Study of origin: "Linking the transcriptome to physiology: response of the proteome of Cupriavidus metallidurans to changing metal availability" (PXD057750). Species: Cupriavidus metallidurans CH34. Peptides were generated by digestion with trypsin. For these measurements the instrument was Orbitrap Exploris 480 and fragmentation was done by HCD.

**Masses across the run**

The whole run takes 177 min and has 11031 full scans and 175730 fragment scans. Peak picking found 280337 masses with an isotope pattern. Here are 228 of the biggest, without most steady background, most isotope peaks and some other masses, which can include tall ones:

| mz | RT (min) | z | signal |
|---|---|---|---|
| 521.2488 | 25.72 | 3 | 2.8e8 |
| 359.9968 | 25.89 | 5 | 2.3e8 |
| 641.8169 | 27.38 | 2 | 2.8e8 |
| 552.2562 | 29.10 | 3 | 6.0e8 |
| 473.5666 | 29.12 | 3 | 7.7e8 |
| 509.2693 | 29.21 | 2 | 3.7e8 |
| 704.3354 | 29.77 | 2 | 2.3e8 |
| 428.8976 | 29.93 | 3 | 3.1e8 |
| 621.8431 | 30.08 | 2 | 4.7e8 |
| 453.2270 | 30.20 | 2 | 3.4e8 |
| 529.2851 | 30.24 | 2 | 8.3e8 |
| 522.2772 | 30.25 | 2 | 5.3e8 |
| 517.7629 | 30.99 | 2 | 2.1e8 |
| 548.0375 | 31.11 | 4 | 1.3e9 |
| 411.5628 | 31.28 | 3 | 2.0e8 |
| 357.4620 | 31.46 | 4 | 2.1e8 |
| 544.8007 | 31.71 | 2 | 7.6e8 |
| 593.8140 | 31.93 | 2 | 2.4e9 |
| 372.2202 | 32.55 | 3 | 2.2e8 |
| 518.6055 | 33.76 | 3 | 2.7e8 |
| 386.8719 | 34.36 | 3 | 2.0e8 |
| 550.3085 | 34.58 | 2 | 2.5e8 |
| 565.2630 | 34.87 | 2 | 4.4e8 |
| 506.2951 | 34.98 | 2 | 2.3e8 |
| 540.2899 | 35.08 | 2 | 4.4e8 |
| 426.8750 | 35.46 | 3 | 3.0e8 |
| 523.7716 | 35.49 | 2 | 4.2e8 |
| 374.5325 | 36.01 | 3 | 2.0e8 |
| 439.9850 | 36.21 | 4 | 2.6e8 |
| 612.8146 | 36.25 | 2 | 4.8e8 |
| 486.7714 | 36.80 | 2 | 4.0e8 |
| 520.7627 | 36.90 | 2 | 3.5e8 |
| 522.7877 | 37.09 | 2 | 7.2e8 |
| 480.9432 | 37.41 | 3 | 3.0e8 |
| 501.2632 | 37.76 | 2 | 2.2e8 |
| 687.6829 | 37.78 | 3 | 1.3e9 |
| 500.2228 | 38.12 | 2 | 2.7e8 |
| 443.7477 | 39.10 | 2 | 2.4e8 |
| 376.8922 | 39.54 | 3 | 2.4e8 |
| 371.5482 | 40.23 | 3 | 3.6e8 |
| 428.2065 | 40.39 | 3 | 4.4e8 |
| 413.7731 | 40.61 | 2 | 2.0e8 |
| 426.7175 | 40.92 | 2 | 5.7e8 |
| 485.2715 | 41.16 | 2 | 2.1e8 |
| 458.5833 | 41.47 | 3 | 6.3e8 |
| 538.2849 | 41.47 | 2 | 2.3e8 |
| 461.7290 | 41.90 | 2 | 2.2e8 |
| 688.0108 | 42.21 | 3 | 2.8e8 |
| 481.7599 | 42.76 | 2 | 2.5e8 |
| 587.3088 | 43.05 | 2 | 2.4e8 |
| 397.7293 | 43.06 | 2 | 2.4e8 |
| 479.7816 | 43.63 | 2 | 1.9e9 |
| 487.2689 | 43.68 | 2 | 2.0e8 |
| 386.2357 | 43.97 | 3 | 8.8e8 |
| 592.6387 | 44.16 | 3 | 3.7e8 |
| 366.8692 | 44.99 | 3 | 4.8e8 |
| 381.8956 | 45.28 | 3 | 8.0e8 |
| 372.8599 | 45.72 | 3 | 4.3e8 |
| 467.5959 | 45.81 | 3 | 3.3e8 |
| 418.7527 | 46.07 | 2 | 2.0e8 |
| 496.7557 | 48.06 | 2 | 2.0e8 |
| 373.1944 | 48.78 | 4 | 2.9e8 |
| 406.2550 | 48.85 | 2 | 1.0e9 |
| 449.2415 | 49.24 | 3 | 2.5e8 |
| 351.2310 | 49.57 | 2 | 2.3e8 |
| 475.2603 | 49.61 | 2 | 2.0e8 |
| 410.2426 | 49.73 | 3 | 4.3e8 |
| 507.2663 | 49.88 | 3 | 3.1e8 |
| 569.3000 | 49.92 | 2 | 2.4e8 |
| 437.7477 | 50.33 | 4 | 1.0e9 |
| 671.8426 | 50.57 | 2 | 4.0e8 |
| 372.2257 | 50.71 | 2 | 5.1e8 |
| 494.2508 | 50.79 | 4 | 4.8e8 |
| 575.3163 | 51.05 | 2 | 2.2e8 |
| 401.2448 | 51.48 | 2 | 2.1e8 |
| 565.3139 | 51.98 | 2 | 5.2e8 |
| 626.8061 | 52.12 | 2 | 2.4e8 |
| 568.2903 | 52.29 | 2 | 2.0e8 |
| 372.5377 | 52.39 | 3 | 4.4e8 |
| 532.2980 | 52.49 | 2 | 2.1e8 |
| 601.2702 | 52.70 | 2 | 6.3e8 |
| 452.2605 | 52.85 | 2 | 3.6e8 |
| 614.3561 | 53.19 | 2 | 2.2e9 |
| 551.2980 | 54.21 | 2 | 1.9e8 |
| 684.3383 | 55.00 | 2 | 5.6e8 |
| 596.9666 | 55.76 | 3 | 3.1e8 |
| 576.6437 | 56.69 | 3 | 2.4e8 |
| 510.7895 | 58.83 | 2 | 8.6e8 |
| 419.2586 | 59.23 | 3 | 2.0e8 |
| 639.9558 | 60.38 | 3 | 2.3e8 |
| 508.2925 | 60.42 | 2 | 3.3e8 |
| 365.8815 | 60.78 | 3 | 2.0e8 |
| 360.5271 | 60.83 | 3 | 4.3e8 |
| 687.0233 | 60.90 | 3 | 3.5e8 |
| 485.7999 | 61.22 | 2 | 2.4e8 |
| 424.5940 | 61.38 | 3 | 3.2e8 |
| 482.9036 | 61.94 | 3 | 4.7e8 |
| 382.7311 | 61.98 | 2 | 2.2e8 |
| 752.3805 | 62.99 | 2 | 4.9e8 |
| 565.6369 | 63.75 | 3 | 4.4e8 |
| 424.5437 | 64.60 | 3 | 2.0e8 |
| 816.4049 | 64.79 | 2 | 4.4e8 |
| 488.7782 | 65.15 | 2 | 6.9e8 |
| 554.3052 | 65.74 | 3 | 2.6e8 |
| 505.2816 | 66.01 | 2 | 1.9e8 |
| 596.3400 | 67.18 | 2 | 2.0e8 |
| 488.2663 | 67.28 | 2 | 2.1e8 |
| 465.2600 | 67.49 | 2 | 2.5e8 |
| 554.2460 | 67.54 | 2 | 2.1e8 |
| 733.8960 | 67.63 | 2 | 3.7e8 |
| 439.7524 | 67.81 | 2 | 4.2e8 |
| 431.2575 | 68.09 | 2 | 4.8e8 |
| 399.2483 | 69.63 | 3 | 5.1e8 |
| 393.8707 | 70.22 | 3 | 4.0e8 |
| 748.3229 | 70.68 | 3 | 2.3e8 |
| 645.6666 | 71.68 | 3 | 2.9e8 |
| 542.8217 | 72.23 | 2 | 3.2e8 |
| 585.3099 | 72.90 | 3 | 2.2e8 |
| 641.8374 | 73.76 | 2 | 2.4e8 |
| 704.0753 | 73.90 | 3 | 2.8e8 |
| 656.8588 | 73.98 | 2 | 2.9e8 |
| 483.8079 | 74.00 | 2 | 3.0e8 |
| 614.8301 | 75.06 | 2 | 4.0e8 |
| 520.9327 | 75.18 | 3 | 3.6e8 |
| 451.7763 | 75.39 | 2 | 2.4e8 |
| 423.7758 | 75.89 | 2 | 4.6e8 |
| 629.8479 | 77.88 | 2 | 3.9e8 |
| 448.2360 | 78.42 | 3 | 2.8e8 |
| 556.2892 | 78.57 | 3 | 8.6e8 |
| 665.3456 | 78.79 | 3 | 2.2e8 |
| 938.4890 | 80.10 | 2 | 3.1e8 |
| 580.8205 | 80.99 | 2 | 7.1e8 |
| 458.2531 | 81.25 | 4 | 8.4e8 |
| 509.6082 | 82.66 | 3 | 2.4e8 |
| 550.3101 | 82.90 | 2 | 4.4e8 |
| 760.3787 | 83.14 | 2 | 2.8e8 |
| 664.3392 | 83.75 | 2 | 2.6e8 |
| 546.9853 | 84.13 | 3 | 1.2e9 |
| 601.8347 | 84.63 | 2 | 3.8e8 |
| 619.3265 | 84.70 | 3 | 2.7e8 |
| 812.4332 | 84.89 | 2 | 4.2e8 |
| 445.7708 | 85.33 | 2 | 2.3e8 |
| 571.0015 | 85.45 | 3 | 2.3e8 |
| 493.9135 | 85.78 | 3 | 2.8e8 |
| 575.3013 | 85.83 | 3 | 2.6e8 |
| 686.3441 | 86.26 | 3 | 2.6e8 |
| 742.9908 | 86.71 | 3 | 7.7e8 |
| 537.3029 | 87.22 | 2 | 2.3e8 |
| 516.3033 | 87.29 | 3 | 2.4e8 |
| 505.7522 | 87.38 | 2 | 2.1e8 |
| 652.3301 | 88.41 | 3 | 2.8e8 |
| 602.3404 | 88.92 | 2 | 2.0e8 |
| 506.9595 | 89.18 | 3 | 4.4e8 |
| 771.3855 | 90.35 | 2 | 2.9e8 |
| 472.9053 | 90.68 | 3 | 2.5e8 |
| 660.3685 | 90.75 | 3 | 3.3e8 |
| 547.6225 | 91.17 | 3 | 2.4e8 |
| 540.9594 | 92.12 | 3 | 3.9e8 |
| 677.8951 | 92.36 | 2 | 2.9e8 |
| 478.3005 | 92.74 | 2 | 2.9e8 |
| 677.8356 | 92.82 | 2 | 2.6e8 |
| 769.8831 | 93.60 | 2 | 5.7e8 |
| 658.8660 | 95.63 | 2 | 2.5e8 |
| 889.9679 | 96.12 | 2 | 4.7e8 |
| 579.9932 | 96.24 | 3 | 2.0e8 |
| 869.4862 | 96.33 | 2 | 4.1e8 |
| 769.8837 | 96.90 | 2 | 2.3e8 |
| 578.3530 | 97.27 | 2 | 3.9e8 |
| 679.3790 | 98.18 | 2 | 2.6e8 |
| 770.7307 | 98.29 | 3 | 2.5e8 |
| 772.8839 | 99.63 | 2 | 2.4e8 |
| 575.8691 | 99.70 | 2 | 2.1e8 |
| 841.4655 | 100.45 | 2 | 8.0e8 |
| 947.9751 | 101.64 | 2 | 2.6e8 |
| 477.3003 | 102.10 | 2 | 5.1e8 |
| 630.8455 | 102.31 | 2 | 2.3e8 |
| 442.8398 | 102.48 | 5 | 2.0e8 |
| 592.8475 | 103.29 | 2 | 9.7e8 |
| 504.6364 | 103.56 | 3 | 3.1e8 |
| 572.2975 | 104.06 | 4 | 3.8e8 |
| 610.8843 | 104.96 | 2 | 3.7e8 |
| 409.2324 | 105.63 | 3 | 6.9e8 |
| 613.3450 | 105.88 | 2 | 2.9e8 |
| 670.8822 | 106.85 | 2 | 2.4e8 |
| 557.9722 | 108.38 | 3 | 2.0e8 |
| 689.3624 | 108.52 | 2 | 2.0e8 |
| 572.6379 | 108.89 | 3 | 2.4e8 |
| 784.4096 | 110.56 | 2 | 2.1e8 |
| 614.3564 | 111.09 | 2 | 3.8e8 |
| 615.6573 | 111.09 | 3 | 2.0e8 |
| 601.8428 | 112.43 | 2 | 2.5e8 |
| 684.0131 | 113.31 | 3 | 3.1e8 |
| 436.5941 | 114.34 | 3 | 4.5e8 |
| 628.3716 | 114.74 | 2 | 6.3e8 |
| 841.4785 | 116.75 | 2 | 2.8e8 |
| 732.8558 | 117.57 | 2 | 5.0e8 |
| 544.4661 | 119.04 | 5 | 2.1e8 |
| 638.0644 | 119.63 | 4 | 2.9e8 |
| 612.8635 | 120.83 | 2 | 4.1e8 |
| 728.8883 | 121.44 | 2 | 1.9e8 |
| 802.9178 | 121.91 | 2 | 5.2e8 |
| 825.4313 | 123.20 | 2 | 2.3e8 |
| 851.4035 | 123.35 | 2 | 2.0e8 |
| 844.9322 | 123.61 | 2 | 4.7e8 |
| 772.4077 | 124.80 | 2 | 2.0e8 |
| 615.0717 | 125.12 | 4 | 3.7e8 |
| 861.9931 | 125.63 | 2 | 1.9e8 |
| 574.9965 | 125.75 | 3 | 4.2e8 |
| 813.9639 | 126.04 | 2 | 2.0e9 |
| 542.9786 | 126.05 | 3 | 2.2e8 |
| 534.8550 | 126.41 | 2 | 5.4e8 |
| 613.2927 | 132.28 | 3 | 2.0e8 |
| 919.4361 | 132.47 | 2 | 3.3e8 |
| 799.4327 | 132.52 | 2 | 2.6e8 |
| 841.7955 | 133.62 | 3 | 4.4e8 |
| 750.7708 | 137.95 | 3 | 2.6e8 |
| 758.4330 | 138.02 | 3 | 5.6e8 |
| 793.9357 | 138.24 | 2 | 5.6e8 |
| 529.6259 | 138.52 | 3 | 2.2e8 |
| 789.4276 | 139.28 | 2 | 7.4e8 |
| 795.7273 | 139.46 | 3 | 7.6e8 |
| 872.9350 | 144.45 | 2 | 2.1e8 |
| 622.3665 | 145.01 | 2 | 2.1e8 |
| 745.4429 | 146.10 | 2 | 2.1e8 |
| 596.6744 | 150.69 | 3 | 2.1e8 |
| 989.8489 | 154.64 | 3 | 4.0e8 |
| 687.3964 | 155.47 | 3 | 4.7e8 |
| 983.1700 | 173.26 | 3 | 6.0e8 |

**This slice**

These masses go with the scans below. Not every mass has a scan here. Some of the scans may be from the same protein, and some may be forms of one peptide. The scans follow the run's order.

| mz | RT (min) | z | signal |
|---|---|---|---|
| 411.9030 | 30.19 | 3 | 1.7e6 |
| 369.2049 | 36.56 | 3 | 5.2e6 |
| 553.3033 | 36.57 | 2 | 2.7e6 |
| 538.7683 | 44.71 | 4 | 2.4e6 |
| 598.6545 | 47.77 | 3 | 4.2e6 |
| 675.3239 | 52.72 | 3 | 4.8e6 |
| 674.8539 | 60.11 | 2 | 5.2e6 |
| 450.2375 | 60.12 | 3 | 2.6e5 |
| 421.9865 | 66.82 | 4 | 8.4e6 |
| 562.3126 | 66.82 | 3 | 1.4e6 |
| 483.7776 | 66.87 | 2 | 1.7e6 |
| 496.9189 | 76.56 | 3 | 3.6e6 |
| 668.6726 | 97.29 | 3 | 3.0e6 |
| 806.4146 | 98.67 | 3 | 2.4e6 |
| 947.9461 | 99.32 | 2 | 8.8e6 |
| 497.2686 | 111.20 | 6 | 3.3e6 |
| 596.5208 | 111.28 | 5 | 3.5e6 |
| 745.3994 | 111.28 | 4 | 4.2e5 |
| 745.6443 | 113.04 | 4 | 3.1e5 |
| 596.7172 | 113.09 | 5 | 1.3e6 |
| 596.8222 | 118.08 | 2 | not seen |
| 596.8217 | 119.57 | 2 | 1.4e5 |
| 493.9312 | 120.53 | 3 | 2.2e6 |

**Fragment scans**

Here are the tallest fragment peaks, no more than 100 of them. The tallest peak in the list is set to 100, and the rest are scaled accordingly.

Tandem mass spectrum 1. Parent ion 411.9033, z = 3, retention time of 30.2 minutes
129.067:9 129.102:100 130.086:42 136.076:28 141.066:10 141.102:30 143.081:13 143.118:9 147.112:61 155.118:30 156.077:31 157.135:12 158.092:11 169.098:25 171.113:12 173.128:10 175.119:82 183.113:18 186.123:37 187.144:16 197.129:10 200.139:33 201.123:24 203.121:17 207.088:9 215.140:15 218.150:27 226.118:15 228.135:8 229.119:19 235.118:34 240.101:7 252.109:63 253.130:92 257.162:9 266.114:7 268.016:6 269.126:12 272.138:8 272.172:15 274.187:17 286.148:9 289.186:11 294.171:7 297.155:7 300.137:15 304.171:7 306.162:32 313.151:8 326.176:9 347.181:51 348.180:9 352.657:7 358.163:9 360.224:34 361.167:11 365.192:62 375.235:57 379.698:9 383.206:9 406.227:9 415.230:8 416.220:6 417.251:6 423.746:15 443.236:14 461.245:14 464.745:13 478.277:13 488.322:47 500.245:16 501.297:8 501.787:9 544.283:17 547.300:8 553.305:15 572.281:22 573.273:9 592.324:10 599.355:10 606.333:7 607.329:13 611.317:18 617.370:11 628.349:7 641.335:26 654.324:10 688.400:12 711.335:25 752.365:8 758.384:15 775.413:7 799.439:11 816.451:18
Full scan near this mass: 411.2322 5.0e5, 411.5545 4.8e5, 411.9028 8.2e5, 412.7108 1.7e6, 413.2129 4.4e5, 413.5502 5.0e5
Assignment: KIRDDFVAAAK
Confidence in the match: 99%
Matched peaks:
y1-H2O	129.102
y1-NH3	130.086
y1	147.112
y2-H2O	200.139
y2-NH3	201.123
y2	218.150
b4++	257.162
y3	289.186
b5-NH3++	306.162
y4	360.224
b6-NH3++	379.698
precursor-NH3+++	406.227
b8-NH3++	464.745
y10++	553.305
b5-NH3	611.317
b5	628.349
b6-NH3	758.384
b6	775.413

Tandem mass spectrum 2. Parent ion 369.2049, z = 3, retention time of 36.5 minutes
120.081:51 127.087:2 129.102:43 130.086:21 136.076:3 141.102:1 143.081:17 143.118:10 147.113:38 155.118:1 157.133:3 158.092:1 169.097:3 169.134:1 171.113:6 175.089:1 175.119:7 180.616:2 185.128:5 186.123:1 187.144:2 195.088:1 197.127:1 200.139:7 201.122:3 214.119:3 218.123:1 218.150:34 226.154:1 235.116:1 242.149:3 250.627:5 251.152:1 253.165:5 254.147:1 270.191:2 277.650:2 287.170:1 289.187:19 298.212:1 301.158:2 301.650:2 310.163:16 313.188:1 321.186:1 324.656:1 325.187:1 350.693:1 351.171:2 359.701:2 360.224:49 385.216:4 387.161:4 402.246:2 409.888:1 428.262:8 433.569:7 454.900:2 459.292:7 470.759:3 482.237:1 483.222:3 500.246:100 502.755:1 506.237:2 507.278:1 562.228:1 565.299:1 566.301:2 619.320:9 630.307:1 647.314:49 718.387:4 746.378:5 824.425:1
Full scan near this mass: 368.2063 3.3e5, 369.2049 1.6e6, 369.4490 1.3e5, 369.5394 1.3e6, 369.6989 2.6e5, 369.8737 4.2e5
Relative to scan 1, the neutral mass is about 128.10 Da lighter. The peaks in common include scan 1's y1, y2, y3 and y4. Moved by the same mass: scan 1's b5 to 500.246 (b4 here), b6 to 647.314 (b5 here).
Assignment: IRDDFVAAAK
Confidence in the match: 99%
Matched peaks:
imm. F	120.081
b2-NH3++	127.087
y1-H2O	129.102
y1-NH3	130.086
int. AA	143.081
int. VA-CO	143.118
y1	147.113
int. VA	171.113
y4++	180.616
y2-H2O	200.139
y2-NH3	201.122
int. AAA	214.119
y2	218.150
int. VAA	242.149
b4++	250.627
b2-NH3	253.165
b2	270.191
y3	289.187
int. VAAA	313.188
y4	360.224
b3	385.216
int. RDD	387.161
y5	459.292
b4-H2O	482.237
b4-NH3	483.222
b4	500.246
a5	619.320
b5	647.314
a6	718.387
b6	746.378

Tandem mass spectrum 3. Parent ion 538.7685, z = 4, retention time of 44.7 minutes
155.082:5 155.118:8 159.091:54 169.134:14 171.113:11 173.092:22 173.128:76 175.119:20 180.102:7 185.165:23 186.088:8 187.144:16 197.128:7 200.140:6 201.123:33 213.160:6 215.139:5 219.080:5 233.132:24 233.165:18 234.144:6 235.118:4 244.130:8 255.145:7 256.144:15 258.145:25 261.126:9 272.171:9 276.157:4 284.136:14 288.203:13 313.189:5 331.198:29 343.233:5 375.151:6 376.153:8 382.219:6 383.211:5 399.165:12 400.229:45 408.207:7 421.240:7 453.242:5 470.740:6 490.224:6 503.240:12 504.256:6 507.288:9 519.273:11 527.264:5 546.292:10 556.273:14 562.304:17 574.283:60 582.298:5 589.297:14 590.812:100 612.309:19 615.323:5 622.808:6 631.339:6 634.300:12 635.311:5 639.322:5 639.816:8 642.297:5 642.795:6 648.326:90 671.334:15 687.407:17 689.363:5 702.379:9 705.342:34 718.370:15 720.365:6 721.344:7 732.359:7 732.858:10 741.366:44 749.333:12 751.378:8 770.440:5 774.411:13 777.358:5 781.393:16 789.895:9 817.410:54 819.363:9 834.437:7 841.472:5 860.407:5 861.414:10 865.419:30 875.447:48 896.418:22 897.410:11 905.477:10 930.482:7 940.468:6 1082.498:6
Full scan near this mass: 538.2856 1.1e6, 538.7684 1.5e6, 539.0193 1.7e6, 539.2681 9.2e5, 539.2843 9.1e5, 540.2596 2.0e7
Assignment: KASSEAPWDGGGQIRPDQPR
Confidence in the match: 99%
Matched peaks:
imm. W	159.091
y1	175.119
b2	200.140
y2-NH3	255.145
y2	272.171
int. ASSE	375.151
y3-H2O	382.219
int. PWD	399.165
y3	400.229
b5	503.240
a6	546.292
b6-H2O	556.273
y10++	562.304
b6	574.283
y11-NH3++	582.298
y11++	590.812
y5	612.309
y12-H2O++	639.322
y12-NH3++	639.816
y12++	648.326
b7	671.334
y13-H2O++	732.359
y13-NH3++	732.858
y13++	741.366
y6-NH3	751.378
y14++	789.895
Apparently also in the isolation window: M(ox)IDIVEEGR/2 at m/z 539.27, with b2 261.126, b3 376.153, y4 490.224, y5 589.297, y6 702.379, y7 817.410, y8 930.482

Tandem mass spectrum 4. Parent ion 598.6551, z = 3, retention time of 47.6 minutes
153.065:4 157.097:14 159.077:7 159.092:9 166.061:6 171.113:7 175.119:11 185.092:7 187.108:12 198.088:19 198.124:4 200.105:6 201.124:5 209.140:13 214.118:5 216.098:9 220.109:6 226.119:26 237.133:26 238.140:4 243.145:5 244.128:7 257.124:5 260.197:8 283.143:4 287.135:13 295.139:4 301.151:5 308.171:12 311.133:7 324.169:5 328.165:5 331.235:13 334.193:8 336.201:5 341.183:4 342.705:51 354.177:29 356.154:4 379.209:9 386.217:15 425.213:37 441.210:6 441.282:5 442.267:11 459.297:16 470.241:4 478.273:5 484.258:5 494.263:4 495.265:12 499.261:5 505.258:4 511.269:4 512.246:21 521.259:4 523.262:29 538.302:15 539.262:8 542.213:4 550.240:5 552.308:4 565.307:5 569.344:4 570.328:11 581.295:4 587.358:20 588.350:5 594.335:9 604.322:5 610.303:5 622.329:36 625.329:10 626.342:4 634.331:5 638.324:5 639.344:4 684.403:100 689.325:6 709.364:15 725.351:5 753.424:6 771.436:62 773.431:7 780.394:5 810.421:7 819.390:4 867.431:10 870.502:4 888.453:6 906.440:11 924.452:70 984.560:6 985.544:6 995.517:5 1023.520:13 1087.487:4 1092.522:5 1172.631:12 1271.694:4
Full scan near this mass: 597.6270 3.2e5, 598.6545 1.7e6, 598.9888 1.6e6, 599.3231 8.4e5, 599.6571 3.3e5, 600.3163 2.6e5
Assignment: GSAAVHVSTGGVSPQQAIK
Confidence in the match: 99%
Matched peaks:
int. GV	157.097
int. SA	159.077
int. AV	171.113
int. SP	185.092
int. VS	187.108
b3-H2O	198.088
int. PQ-CO	198.124
int. QA	200.105
int. VH-CO	209.140
int. GGV	214.118
b3	216.098
int. PQ	226.119
int. VH	237.133
int. GVS	244.128
int. QQ	257.124
y2	260.197
b4	287.135
int. GGVS	301.151
int. AVH	308.171
int. HVS	324.169
y3	331.235
y6-NH3++	334.193
int. VHV	336.201
int. GVSP	341.183
y6++	342.705
int. PQQ	354.177
int. AAVH	379.209
y7++	386.217
b10-H2O++	425.213
int. SPQQ	441.210
y4-H2O	441.282
y4-NH3	442.267
y4	459.297
a6	495.265
b6	523.262
y5-NH3	570.328
a7	594.335
b7-H2O	604.322
b7	622.329
y6	684.403
b8	709.364
y7-H2O	753.424
y7	771.436
b10	867.431
y8	870.502
b11-H2O	906.440
b11	924.452
b12	1023.520
y12	1172.631
y13	1271.694

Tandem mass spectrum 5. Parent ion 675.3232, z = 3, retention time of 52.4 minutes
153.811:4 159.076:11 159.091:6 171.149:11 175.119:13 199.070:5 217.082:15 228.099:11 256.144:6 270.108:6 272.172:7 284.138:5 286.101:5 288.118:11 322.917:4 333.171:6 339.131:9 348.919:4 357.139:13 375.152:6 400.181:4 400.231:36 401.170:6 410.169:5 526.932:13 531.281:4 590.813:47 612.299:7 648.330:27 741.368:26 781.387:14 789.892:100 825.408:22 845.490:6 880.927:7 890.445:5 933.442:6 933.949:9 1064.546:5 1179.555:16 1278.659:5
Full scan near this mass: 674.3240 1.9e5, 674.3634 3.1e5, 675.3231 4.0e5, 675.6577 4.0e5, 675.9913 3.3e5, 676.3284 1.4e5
Against scan 3, the neutral mass is about 128.10 Da lighter. The peaks in common include scan 3's y1, y2, y3, y5, y11++, y12++, y13++ and y14++. Moved by the same mass: scan 3's b5 to 375.152 (b4 here).
Assignment: ASSEAPWDGGGQIRPDQPR
Confidence in the match: 99%
Matched peaks:
b2	159.076
imm. W	159.091
y1	175.119
int. SE-H2O	199.070
int. SE	217.082
b3-H2O	228.099
int. PW-CO	256.144
int. SEA-H2O	270.108
y2	272.172
int. PW	284.138
int. SEA	288.118
b4-H2O	357.139
b4	375.152
y3	400.231
y11++	590.813
y5	612.299
y12++	648.330
y13++	741.368
y14-NH3++	781.387
y14++	789.892
y15++	825.408
y16-H2O++	880.927
y17++	933.442
y17++ isotope	933.949

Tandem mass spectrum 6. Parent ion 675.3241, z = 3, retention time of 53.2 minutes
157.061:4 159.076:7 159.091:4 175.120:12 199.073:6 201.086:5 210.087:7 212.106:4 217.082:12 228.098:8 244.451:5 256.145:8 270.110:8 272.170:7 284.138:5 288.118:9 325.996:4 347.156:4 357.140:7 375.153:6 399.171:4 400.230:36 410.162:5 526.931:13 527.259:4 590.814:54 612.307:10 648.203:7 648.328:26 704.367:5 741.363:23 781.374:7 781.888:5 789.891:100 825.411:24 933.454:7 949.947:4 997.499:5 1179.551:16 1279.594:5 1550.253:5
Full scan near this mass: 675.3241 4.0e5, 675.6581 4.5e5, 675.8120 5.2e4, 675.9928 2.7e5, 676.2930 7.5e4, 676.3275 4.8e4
Same precursor as scan 5. The peaks in common include scan 5's y3, y5, y11++, y12++, y13++, y14++, y15++ and y17++.
Assignment: ASSEAPWDGGGQIRPDQPR
Confidence in the match: 99%
Matched peaks:
b2	159.076
imm. W	159.091
y1	175.120
int. SE-H2O	199.073
int. EA	201.086
int. SE	217.082
b3-H2O	228.098
int. PW-CO	256.145
int. SEA-H2O	270.110
y2	272.170
int. PW	284.138
int. SEA	288.118
a4	347.156
b4-H2O	357.140
b4	375.153
y3	400.230
y11++	590.814
y5	612.307
y12++	648.328
y13++	741.363
y14-NH3++	781.374
y14++	789.891
y15++	825.411
y17++	933.454

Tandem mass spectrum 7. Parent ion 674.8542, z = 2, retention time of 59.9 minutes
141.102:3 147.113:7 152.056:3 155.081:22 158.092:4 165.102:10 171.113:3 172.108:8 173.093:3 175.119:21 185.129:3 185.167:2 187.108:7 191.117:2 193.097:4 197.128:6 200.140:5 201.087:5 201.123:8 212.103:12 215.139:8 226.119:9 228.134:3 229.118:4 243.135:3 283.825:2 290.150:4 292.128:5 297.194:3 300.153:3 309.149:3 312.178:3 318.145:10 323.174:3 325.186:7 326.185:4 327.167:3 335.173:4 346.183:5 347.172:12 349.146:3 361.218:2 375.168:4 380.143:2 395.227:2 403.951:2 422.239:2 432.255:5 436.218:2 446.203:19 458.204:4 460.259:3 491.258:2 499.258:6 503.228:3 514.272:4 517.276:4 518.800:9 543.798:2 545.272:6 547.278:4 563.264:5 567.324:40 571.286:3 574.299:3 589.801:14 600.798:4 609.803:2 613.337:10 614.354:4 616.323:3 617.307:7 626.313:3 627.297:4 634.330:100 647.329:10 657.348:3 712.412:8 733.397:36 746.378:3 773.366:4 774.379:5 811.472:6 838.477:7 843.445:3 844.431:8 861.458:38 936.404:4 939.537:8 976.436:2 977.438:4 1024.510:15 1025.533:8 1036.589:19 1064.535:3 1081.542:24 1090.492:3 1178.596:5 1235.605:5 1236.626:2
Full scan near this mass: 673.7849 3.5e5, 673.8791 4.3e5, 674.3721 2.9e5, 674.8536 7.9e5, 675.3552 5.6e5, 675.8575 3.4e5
Assignment: IGPGYQVPYAQR
Confidence in the match: 99%
Matched peaks:
y1-NH3	158.092
b2	171.113
y1	175.119
int. GPG	212.103
a4	297.194
int. PGY	318.145
b4	325.186
int. GPGY	375.168
int. PGYQ	446.203
int. PGYQV	545.272
y10++	589.801
y11-NH3++	609.803
y5-NH3	617.307
y5	634.330
y6	733.397
y7-NH3	844.431
y7	861.458
y8	1024.510
y9	1081.542
y10	1178.596
y11	1235.605
Apparently also in the isolation window: DVPPGAVVVGNPAR/2 at m/z 674.37, with y5 514.272, y6 613.337, y7 712.412, y8 811.472, y10 939.537, y11 1036.589

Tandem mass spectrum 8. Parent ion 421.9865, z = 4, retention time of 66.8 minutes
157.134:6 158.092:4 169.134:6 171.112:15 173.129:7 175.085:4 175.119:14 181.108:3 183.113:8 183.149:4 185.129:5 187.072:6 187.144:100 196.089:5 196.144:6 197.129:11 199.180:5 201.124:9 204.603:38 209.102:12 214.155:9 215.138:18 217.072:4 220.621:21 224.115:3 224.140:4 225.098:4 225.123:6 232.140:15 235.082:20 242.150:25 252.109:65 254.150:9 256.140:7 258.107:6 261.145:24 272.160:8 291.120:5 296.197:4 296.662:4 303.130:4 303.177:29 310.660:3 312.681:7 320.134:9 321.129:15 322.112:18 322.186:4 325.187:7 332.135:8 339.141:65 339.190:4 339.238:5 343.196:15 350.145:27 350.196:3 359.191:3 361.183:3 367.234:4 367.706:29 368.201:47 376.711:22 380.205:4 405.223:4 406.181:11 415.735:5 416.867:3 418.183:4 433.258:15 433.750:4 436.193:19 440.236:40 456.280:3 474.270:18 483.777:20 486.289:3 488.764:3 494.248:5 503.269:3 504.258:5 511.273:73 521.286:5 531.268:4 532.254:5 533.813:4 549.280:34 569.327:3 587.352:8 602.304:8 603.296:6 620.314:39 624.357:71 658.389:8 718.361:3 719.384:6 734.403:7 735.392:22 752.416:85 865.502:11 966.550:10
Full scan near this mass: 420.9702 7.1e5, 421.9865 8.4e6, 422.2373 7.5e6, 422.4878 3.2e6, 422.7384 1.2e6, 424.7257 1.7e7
Assignment: NHSPIAVTIQLAHAGR
Confidence in the match: 99%
Matched peaks:
int. IA-CO	157.134
y1-NH3	158.092
int. AV	171.112
int. VT-CO	173.129
y1	175.119
int. AH-CO	181.108
int. VT-H2O	183.113
int. IA	185.129
int. TI-CO	187.144
int. TI-H2O	197.129
int. VT	201.124
int. AH	209.102
int. IQ-CO	214.155
int. TI	215.138
y4++	220.621
a2	224.115
int. HS	225.098
y2	232.140
b2-NH3	235.082
int. IQ	242.150
b2	252.109
int. AVT-H2O	254.150
y5++	256.140
int. AVT	272.160
y3	303.177
b6++	310.660
y6++	312.681
b3-H2O	321.129
b3-NH3	322.112
int. LAH	322.186
int. TIQ-H2O	325.187
b3	339.141
int. TIQ	343.196
y7-NH3++	368.201
y7++	376.711
b4-H2O	418.183
b4	436.193
y4	440.236
int. TIQL	456.280
y9++	483.777
y5-NH3	494.248
y5	511.273
a5	521.286
b5-H2O	531.268
b5-NH3	532.254
b5	549.280
b6-H2O	602.304
b6	620.314
y6	624.357
b7	719.384
y7-NH3	735.392
y7	752.416
y8	865.502
y9	966.550

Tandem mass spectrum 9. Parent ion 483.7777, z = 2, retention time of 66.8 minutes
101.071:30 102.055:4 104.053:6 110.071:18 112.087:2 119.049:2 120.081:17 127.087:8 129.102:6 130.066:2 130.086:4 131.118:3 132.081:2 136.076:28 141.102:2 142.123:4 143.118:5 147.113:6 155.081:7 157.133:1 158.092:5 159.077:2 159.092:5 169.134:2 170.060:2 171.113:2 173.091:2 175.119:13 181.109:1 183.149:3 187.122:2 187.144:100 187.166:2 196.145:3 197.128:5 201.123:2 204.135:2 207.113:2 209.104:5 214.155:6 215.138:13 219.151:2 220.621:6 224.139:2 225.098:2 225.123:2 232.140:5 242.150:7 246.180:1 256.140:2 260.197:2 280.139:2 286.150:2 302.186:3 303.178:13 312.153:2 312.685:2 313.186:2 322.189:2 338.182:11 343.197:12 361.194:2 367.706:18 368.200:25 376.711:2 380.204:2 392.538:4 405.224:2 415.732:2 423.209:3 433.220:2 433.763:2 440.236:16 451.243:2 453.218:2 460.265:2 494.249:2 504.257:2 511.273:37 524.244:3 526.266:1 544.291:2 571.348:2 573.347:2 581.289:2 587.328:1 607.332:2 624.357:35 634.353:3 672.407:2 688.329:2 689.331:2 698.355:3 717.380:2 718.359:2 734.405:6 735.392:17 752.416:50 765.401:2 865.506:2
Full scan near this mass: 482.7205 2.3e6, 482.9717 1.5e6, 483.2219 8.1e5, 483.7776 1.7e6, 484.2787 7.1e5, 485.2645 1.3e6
Against scan 8, the neutral mass is about 718.38 Da lighter. Shared peaks include that scan's y4++, y5, y5++, y6, y6++, y7, y7++ and y8.
Assignment: TIQLAHAGR
Confidence in the match: 99%
Matched peaks:
imm. Q	101.071
imm. H	110.071
imm. R-NH3	112.087
y1-NH3	158.092
y1	175.119
int. AH-CO	181.109
a2	187.144
b2-H2O	197.128
int. AH	209.104
int. IQ-CO	214.155
b2	215.138
y4++	220.621
y2	232.140
int. IQ	242.150
y5++	256.140
int. AHA	280.139
y3-NH3	286.150
y3	303.178
y6++	312.685
int. QLA	313.186
int. LAH	322.189
b3	343.197
y7-NH3++	368.200
y7++	376.711
y4-NH3	423.209
y4	440.236
y5-NH3	494.249
y5	511.273
y6-NH3	607.332
y6	624.357
y7-NH3	735.392
y7	752.416
y8	865.506

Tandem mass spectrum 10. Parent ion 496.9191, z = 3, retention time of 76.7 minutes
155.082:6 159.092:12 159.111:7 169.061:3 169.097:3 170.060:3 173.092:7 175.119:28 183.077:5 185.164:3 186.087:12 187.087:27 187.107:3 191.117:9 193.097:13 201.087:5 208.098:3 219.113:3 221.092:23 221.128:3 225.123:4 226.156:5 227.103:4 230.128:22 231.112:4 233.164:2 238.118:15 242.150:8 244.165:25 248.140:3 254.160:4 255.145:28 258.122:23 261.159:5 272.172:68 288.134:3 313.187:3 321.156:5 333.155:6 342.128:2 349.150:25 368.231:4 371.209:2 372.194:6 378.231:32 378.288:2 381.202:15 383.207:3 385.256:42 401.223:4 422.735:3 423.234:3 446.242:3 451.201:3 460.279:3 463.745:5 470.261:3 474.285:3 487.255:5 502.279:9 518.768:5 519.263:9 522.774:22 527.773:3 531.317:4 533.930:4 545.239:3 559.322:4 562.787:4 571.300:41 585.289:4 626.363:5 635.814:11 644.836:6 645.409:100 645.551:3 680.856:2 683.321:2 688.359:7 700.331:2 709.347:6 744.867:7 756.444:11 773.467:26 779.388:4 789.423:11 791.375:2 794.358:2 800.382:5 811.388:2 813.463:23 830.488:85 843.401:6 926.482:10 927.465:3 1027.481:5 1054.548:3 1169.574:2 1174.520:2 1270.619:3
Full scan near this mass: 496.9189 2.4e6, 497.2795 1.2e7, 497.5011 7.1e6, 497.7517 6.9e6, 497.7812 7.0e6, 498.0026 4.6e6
Assignment: EAFPAERPVWMR
Confidence in the match: 90%
Matched peaks:
imm. W	159.092
a2	173.092
y1	175.119
b2-H2O	183.077
b2	201.087
y9+++	381.202
y6++	422.735
y6++ isotope	423.234
y7++	487.255
y8++	522.774
y9-NH3++	562.787
y9++	571.300
y10++	644.836
y5	688.359
Apparently also in the isolation window: AWLQAFTDQHYRPEPK/4 at m/z 497.50, with y2 244.165, b2 258.122, b3 371.209, y4 470.261, y5 626.363, y6 789.423, y7 926.482, y8 1054.548, y9 1169.574, y10 1270.619

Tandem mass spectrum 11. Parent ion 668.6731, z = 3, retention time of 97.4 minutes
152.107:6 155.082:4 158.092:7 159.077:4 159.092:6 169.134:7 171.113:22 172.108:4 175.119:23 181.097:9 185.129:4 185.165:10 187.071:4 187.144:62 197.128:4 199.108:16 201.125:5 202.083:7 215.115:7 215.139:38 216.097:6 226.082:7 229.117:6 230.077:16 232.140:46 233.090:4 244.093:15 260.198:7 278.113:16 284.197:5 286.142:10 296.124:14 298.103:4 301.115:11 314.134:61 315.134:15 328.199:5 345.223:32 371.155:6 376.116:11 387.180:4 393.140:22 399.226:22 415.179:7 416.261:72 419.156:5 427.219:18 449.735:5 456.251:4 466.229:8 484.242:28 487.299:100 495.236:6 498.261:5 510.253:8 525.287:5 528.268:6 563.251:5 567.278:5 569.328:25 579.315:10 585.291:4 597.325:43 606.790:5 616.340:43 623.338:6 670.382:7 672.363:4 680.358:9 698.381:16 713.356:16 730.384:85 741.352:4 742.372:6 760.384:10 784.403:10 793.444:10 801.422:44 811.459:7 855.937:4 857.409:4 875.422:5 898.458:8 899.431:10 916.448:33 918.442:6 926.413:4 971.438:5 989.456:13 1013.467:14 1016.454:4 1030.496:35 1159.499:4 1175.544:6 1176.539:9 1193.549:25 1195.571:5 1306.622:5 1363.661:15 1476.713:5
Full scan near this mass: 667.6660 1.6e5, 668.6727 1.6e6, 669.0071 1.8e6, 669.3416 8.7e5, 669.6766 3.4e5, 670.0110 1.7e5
Assignment: ITPTDLGLYNDANEAALGR
Confidence in the match: 98%
Matched peaks:
y1-NH3	158.092
int. DA-CO	159.077
int. LG	171.113
y1	175.119
int. TP-H2O	181.097
int. AL	185.129
int. DA	187.071
a2	187.144
b2-H2O	197.128
int. TP	199.108
int. DL-CO	201.125
int. ND-CO	202.083
y2-NH3	215.115
b2	215.139
int. NE-CO	216.097
int. NE-H2O	226.082
int. DL	229.117
int. ND	230.077
y2	232.140
int. NE	244.093
int. YN	278.113
a3	284.197
int. DLG	286.142
int. PTD-H2O	296.124
int. NDA	301.115
int. PTD	314.134
y3-NH3	328.199
y3	345.223
int. YND	393.140
int. DLGL	399.226
int. TPTD	415.179
y4	416.261
int. PTDL	427.219
int. PTDLG	484.242
y5	487.299
b5-H2O	510.253
b5	528.268
int. PTDLGL	597.325
y6	616.340
b6-H2O	623.338
b7-H2O	680.358
b7	698.381
y7-NH3	713.356
y7	730.384
y8-NH3	784.403
b8-H2O	793.444
y8	801.422
b8	811.459
y9-NH3	899.431
y9	916.448
y10-NH3	1013.467
y10	1030.496
y11-H2O	1175.544
y11-NH3	1176.539
y11	1193.549
y12	1306.622
y13	1363.661

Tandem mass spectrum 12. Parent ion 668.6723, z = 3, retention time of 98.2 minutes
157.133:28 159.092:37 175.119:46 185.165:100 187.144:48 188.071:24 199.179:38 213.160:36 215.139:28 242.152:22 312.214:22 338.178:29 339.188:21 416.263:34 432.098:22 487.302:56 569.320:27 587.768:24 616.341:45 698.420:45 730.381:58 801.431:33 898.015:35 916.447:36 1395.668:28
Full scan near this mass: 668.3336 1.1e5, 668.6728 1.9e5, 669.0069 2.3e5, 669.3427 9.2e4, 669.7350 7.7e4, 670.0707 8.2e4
The same precursor as scan 11. Shared peaks include that scan's b2, y1, y4, y5, y6, y7, y8 and y9.
Assignment: ITPTDLGLYNDANEAALGR
Confidence in the match: 90%
Matched peaks:
y1	175.119
a2	187.144
b2	215.139
int. ALG	242.152
y4	416.263
y5	487.302
y6	616.341
y7	730.381
y8	801.431
y9	916.447

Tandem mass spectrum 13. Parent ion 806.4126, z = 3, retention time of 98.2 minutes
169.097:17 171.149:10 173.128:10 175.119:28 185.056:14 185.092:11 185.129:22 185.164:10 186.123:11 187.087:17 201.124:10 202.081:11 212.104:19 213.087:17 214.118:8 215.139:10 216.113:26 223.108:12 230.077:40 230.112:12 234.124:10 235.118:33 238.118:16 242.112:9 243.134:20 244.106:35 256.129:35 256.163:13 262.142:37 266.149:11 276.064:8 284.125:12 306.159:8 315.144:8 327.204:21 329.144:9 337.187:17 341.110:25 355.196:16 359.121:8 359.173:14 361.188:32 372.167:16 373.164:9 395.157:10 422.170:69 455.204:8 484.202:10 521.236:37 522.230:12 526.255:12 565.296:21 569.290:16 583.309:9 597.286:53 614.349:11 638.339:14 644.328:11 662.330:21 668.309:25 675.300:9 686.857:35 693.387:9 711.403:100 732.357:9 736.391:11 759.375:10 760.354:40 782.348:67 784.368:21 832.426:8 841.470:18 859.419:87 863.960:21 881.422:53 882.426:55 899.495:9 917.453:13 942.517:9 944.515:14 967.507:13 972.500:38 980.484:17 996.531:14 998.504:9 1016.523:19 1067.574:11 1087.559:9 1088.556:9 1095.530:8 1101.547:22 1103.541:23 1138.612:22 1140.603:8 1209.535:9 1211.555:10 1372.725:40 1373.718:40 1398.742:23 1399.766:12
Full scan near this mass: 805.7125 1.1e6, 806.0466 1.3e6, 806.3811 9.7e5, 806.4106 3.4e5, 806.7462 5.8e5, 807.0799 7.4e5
Assignment: GWQTFAPSAVPHAAGEVPPAALDK
Confidence in the match: 99%
Matched peaks:
a2	216.113
int. APS-H2O	238.118
b2	244.106
int. APS	256.129
int. AAL	256.163
y2	262.142
int. PPA	266.149
int. PHA	306.159
int. AAGE	329.144
int. PPAA	337.187
int. PSAV	355.196
b3	372.167
b4-H2O	455.204
int. PPAALD	565.296
y6	614.349
y13++	638.339
y14++	686.857
y7-H2O	693.387
y7	711.403
y15++	736.391
y18++	863.960
y19++	899.495
y10	996.531
y11	1067.574
y22++	1087.559
y12	1138.612
y14	1372.725
y14 isotope	1373.718

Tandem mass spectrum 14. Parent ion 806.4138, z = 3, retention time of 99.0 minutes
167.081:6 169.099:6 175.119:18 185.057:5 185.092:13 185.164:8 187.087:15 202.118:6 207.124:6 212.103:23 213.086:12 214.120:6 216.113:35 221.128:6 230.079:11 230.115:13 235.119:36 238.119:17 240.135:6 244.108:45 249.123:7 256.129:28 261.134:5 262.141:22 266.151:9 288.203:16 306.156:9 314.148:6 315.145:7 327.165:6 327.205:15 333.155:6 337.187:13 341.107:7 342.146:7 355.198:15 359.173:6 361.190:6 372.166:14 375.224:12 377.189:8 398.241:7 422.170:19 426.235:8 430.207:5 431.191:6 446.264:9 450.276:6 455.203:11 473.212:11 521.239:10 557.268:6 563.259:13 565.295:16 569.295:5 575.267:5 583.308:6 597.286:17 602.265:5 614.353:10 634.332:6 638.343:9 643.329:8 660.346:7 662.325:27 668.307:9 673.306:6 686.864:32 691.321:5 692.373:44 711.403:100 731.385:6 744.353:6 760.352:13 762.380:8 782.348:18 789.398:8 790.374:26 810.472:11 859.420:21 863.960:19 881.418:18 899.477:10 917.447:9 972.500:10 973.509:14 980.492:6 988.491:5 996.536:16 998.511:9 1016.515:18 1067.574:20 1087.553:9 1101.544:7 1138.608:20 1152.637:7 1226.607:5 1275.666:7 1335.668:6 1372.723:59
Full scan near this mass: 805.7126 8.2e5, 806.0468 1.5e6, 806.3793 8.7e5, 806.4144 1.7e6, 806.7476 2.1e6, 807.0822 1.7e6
Same precursor as scan 13. The peaks in common include that scan's y11, y12, y13++, y14, y14++, y18++, y19++ and y22++.
Assignment: GWQTFAPSAVPHAAGEVPPAALDK
Confidence in the match: 99%
Matched peaks:
a2	216.113
int. APS-H2O	238.119
int. PAA	240.135
b2	244.108
int. APS	256.129
y2	262.141
int. PPA	266.151
int. PHA	306.156
int. APSA	327.165
int. PPAA	337.187
int. PSAV	355.198
b3	372.166
y3	375.224
y4	446.264
b4-H2O	455.203
b4	473.212
int. WQTF	563.259
int. PPAALD	565.295
b5-H2O	602.265
y6	614.353
y13++	638.343
b6-H2O	673.306
y14++	686.864
b6	691.321
y7	711.403
y8	810.472
y18++	863.960
y19++	899.477
y10	996.536
y11	1067.574
y22++	1087.553
y12	1138.608
y13	1275.666
y14	1372.723

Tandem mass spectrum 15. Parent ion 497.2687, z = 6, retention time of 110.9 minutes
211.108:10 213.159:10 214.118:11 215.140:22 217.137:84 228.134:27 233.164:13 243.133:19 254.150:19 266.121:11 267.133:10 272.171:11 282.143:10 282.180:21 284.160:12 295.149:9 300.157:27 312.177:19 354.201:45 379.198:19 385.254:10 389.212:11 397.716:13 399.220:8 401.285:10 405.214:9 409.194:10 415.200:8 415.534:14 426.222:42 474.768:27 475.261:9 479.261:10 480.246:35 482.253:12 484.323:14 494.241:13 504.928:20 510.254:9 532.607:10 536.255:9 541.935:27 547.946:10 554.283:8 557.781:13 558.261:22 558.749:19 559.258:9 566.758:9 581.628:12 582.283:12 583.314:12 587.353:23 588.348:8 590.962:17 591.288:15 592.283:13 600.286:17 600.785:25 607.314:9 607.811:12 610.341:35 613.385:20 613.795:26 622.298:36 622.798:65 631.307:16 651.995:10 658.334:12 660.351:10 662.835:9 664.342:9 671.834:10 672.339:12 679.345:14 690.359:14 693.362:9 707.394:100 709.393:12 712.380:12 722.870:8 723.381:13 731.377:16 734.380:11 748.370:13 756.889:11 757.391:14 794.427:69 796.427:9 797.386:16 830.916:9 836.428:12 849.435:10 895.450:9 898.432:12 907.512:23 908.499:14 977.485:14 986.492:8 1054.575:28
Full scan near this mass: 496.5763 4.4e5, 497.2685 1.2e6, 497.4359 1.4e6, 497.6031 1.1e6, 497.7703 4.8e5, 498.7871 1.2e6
Assignment: LGIEGIEVHGAHGYLLHQFLSPIANHR
Confidence in the match: 90%
Matched peaks:
int. GIE-H2O	282.143
int. PIA	282.180
y2-NH3	295.149
int. GIE	300.157
y2	312.177
y6++	354.201
y7++	397.716
int. GIEV	399.220
b12+++	405.214
y3-NH3	409.194
y3	426.222
b9++	474.768
int. IEVH	479.261
y10-NH3++	583.314
b12++	607.314
b12++ isotope	607.811
y5	610.341
y11++	660.351
y6-NH3	690.359
y6	707.394
b7	712.380
y19+++	723.381
y7	794.427
y8	907.512
y9	1054.575

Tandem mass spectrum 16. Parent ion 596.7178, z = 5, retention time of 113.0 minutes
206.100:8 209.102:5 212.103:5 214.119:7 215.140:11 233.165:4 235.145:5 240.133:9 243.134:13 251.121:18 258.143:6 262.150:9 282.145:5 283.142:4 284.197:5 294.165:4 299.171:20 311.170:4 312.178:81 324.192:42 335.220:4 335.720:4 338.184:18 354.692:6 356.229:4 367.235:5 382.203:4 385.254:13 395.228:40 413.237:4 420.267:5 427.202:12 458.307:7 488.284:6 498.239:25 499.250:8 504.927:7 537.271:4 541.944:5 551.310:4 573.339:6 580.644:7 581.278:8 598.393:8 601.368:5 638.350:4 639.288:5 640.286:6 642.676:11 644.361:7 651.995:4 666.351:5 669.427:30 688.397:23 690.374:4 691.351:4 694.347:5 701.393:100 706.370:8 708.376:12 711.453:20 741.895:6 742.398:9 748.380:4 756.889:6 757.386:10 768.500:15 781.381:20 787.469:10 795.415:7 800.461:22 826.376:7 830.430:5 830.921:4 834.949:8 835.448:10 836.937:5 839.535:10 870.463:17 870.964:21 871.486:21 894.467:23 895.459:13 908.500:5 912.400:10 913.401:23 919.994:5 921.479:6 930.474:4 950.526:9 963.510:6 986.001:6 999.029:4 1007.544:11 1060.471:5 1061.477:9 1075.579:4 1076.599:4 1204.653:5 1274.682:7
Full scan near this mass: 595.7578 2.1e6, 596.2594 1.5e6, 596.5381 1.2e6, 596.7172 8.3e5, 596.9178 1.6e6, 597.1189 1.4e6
Against scan 15, the neutral mass is about 0.98 Da heavier. The peaks in common include scan 15's y2. Shifted by that mass, divided by the ion's charge: scan 15's y3 to 427.202, y6 to 708.376, y6++ to 354.692, y7 to 795.415, y8 to 908.500.
Assignment: LGIEGIEVHGAHGYLLHQFLSPIAN(deam)HR
Confidence in the match: 90%
Matched peaks:
b3	284.197
y2-H2O	294.165
y2	312.178
y6++	354.692
b4-H2O	395.228
b4	413.237
y3	427.202
y4	498.239
b19+++	691.351
y6	708.376
y7	795.415
b16++	830.430
y8	908.500

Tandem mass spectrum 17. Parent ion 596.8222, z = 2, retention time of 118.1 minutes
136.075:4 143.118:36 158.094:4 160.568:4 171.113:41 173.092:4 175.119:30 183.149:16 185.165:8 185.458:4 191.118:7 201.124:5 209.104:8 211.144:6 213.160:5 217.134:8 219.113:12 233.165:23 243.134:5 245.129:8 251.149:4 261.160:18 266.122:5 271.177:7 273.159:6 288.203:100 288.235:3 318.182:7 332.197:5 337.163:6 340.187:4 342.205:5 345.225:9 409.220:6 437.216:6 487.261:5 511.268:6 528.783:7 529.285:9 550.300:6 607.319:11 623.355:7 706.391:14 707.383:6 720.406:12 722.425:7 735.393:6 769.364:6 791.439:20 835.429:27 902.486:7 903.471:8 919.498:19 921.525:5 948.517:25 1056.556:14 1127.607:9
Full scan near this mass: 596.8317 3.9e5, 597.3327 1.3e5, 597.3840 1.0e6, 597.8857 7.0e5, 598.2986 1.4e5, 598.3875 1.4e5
Assignment: FPLEVFDAVR
Confidence in the match: 99%
Matched peaks:
y1-NH3	158.094
y1	175.119
a2	217.134
b2	245.129
int. PLE	340.187
int. LEV	342.205
y3	345.225
y7-H2O++	409.220
b4	487.261
y5	607.319
y6	706.391
y7	835.429
y8	948.517
Apparently also in the isolation window: VAFLVEAHQAGIFDIR/3 at m/z 595.99, with b2 171.113, y2 288.203, b3 318.182, y4 550.300, y6 720.406, y7 791.439, y8 919.498, y9 1056.556

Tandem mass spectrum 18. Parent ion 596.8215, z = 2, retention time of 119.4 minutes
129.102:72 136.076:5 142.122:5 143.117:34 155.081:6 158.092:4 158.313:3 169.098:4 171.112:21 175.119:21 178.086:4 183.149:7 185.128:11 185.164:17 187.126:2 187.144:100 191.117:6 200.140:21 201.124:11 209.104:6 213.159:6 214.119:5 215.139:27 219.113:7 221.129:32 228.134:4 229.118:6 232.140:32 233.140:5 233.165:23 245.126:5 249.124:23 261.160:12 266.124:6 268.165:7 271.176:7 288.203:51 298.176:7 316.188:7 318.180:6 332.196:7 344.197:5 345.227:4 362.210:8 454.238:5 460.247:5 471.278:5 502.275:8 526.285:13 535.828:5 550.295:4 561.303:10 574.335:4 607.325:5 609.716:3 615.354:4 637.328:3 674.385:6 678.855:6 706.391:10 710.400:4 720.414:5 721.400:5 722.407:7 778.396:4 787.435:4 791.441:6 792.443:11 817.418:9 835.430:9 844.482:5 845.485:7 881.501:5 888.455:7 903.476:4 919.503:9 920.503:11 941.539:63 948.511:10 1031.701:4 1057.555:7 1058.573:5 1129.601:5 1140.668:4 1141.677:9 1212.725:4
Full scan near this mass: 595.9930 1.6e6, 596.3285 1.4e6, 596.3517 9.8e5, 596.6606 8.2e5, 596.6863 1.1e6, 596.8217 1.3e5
The same precursor as scan 17. Recurring here: that scan's b2, y1, y3, y5, y6, y7 and y8.
Assignment: FPLEVFDAVR
Confidence in the match: 90%
Matched peaks:
y1-NH3	158.092
y1	175.119
b2	245.126
y3	345.227
y4	460.247
y5	607.325
y6	706.391
y7-H2O	817.418
y7	835.430
y8	948.511
Apparently also in the isolation window: TLTFLAAKPGLLTLDGR/3 at m/z 596.35, with b2 215.139, y2 232.140, b3 316.188, y5 561.303, y6 674.385, y9 941.539, y11 1140.668

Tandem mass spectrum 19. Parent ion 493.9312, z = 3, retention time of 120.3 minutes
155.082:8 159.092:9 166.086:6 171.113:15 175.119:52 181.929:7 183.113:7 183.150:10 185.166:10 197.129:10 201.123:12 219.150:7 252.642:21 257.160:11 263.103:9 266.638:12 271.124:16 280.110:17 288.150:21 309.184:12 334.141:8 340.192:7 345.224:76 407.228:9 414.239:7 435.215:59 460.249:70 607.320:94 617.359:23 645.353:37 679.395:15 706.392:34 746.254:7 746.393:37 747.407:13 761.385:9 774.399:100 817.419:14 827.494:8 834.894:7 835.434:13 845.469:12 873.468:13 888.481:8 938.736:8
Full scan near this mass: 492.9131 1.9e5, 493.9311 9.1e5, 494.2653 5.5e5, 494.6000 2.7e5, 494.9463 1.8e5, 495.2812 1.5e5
Relative to scan 17, this peptide measures about 287.14 Da heavier. The peaks in common include scan 17's y1, y3, y5, y6 and y7. Moved by the same mass: that scan's b4 to 774.399 (b6 here).
Assignment: MRFPLEVFDAVR
Confidence in the match: 99%
Matched peaks:
int. AV	171.113
y1	175.119
y2-NH3	257.160
int. FD	263.103
b4++	266.638
b2-NH3	271.124
b2	288.150
int. FDA	334.141
y3	345.224
a3	407.228
b3	435.215
y4	460.249
y5	607.320
a5	617.359
b5	645.353
y6	706.392
b6	774.399
y7-H2O	817.419
y7	835.434
a7	845.469
b7	873.468

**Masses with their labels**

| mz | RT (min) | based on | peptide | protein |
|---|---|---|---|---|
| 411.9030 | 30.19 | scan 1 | KIRDDFVAAAK | NADH-depentdent flavin oxidoreductase (Q1LDQ5) |
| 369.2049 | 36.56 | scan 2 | IRDDFVAAAK | NADH-depentdent flavin oxidoreductase (Q1LDQ5) |
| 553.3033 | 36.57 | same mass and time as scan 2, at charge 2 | IRDDFVAAAK | NADH-depentdent flavin oxidoreductase (Q1LDQ5) |
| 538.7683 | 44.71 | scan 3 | KASSEAPWDGGGQIRPDQPR | NADH-depentdent flavin oxidoreductase (Q1LDQ5) |
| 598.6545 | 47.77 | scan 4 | GSAAVHVSTGGVSPQQAIK | NADH-depentdent flavin oxidoreductase (Q1LDQ5) |
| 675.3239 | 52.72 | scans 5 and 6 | ASSEAPWDGGGQIRPDQPR | NADH-depentdent flavin oxidoreductase (Q1LDQ5) |
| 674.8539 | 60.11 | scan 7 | IGPGYQVPYAQR | NADH-depentdent flavin oxidoreductase (Q1LDQ5) |
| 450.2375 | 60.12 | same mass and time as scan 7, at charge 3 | IGPGYQVPYAQR | NADH-depentdent flavin oxidoreductase (Q1LDQ5) |
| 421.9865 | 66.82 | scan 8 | NHSPIAVTIQLAHAGR | NADH-depentdent flavin oxidoreductase (Q1LDQ5) |
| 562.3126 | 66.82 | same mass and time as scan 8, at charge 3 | NHSPIAVTIQLAHAGR | NADH-depentdent flavin oxidoreductase (Q1LDQ5) |
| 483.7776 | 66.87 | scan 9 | TIQLAHAGR | NADH-depentdent flavin oxidoreductase (Q1LDQ5) |
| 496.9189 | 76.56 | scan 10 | EAFPAERPVWMR | NADH-depentdent flavin oxidoreductase (Q1LDQ5) |
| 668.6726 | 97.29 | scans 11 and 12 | ITPTDLGLYNDANEAALGR | NADH-depentdent flavin oxidoreductase (Q1LDQ5) |
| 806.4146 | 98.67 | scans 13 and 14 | GWQTFAPSAVPHAAGEVPPAALDK | NADH-depentdent flavin oxidoreductase (Q1LDQ5) |
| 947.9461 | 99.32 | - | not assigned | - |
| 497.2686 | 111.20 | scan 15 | LGIEGIEVHGAHGYLLHQFLSPIANHR | NADH-depentdent flavin oxidoreductase (Q1LDQ5) |
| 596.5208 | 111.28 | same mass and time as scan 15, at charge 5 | LGIEGIEVHGAHGYLLHQFLSPIANHR | NADH-depentdent flavin oxidoreductase (Q1LDQ5) |
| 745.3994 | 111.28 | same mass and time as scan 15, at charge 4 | LGIEGIEVHGAHGYLLHQFLSPIANHR | NADH-depentdent flavin oxidoreductase (Q1LDQ5) |
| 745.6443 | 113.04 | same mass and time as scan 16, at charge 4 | LGIEGIEVHGAHGYLLHQFLSPIAN(deam)HR | NADH-depentdent flavin oxidoreductase (Q1LDQ5) |
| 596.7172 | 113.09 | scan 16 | LGIEGIEVHGAHGYLLHQFLSPIAN(deam)HR | NADH-depentdent flavin oxidoreductase (Q1LDQ5) |
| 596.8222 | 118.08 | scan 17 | FPLEVFDAVR | NADH-depentdent flavin oxidoreductase (Q1LDQ5) |
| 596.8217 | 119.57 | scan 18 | FPLEVFDAVR | NADH-depentdent flavin oxidoreductase (Q1LDQ5) |
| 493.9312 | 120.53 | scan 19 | MRFPLEVFDAVR | NADH-depentdent flavin oxidoreductase (Q1LDQ5) |

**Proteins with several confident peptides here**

- Scans 1, 2, 3, 4, 5, 6, 7, 8, 9, 10, 11, 12, 13, 14, 15, 16, 17, 18 and 19: 14 peptides of NADH-depentdent flavin oxidoreductase (Rmet_4859, Q1LDQ5). These scans cover residues 66-84, 91-150, 155-165, 170-196, 208-231 and 258-288 of its 371 residues.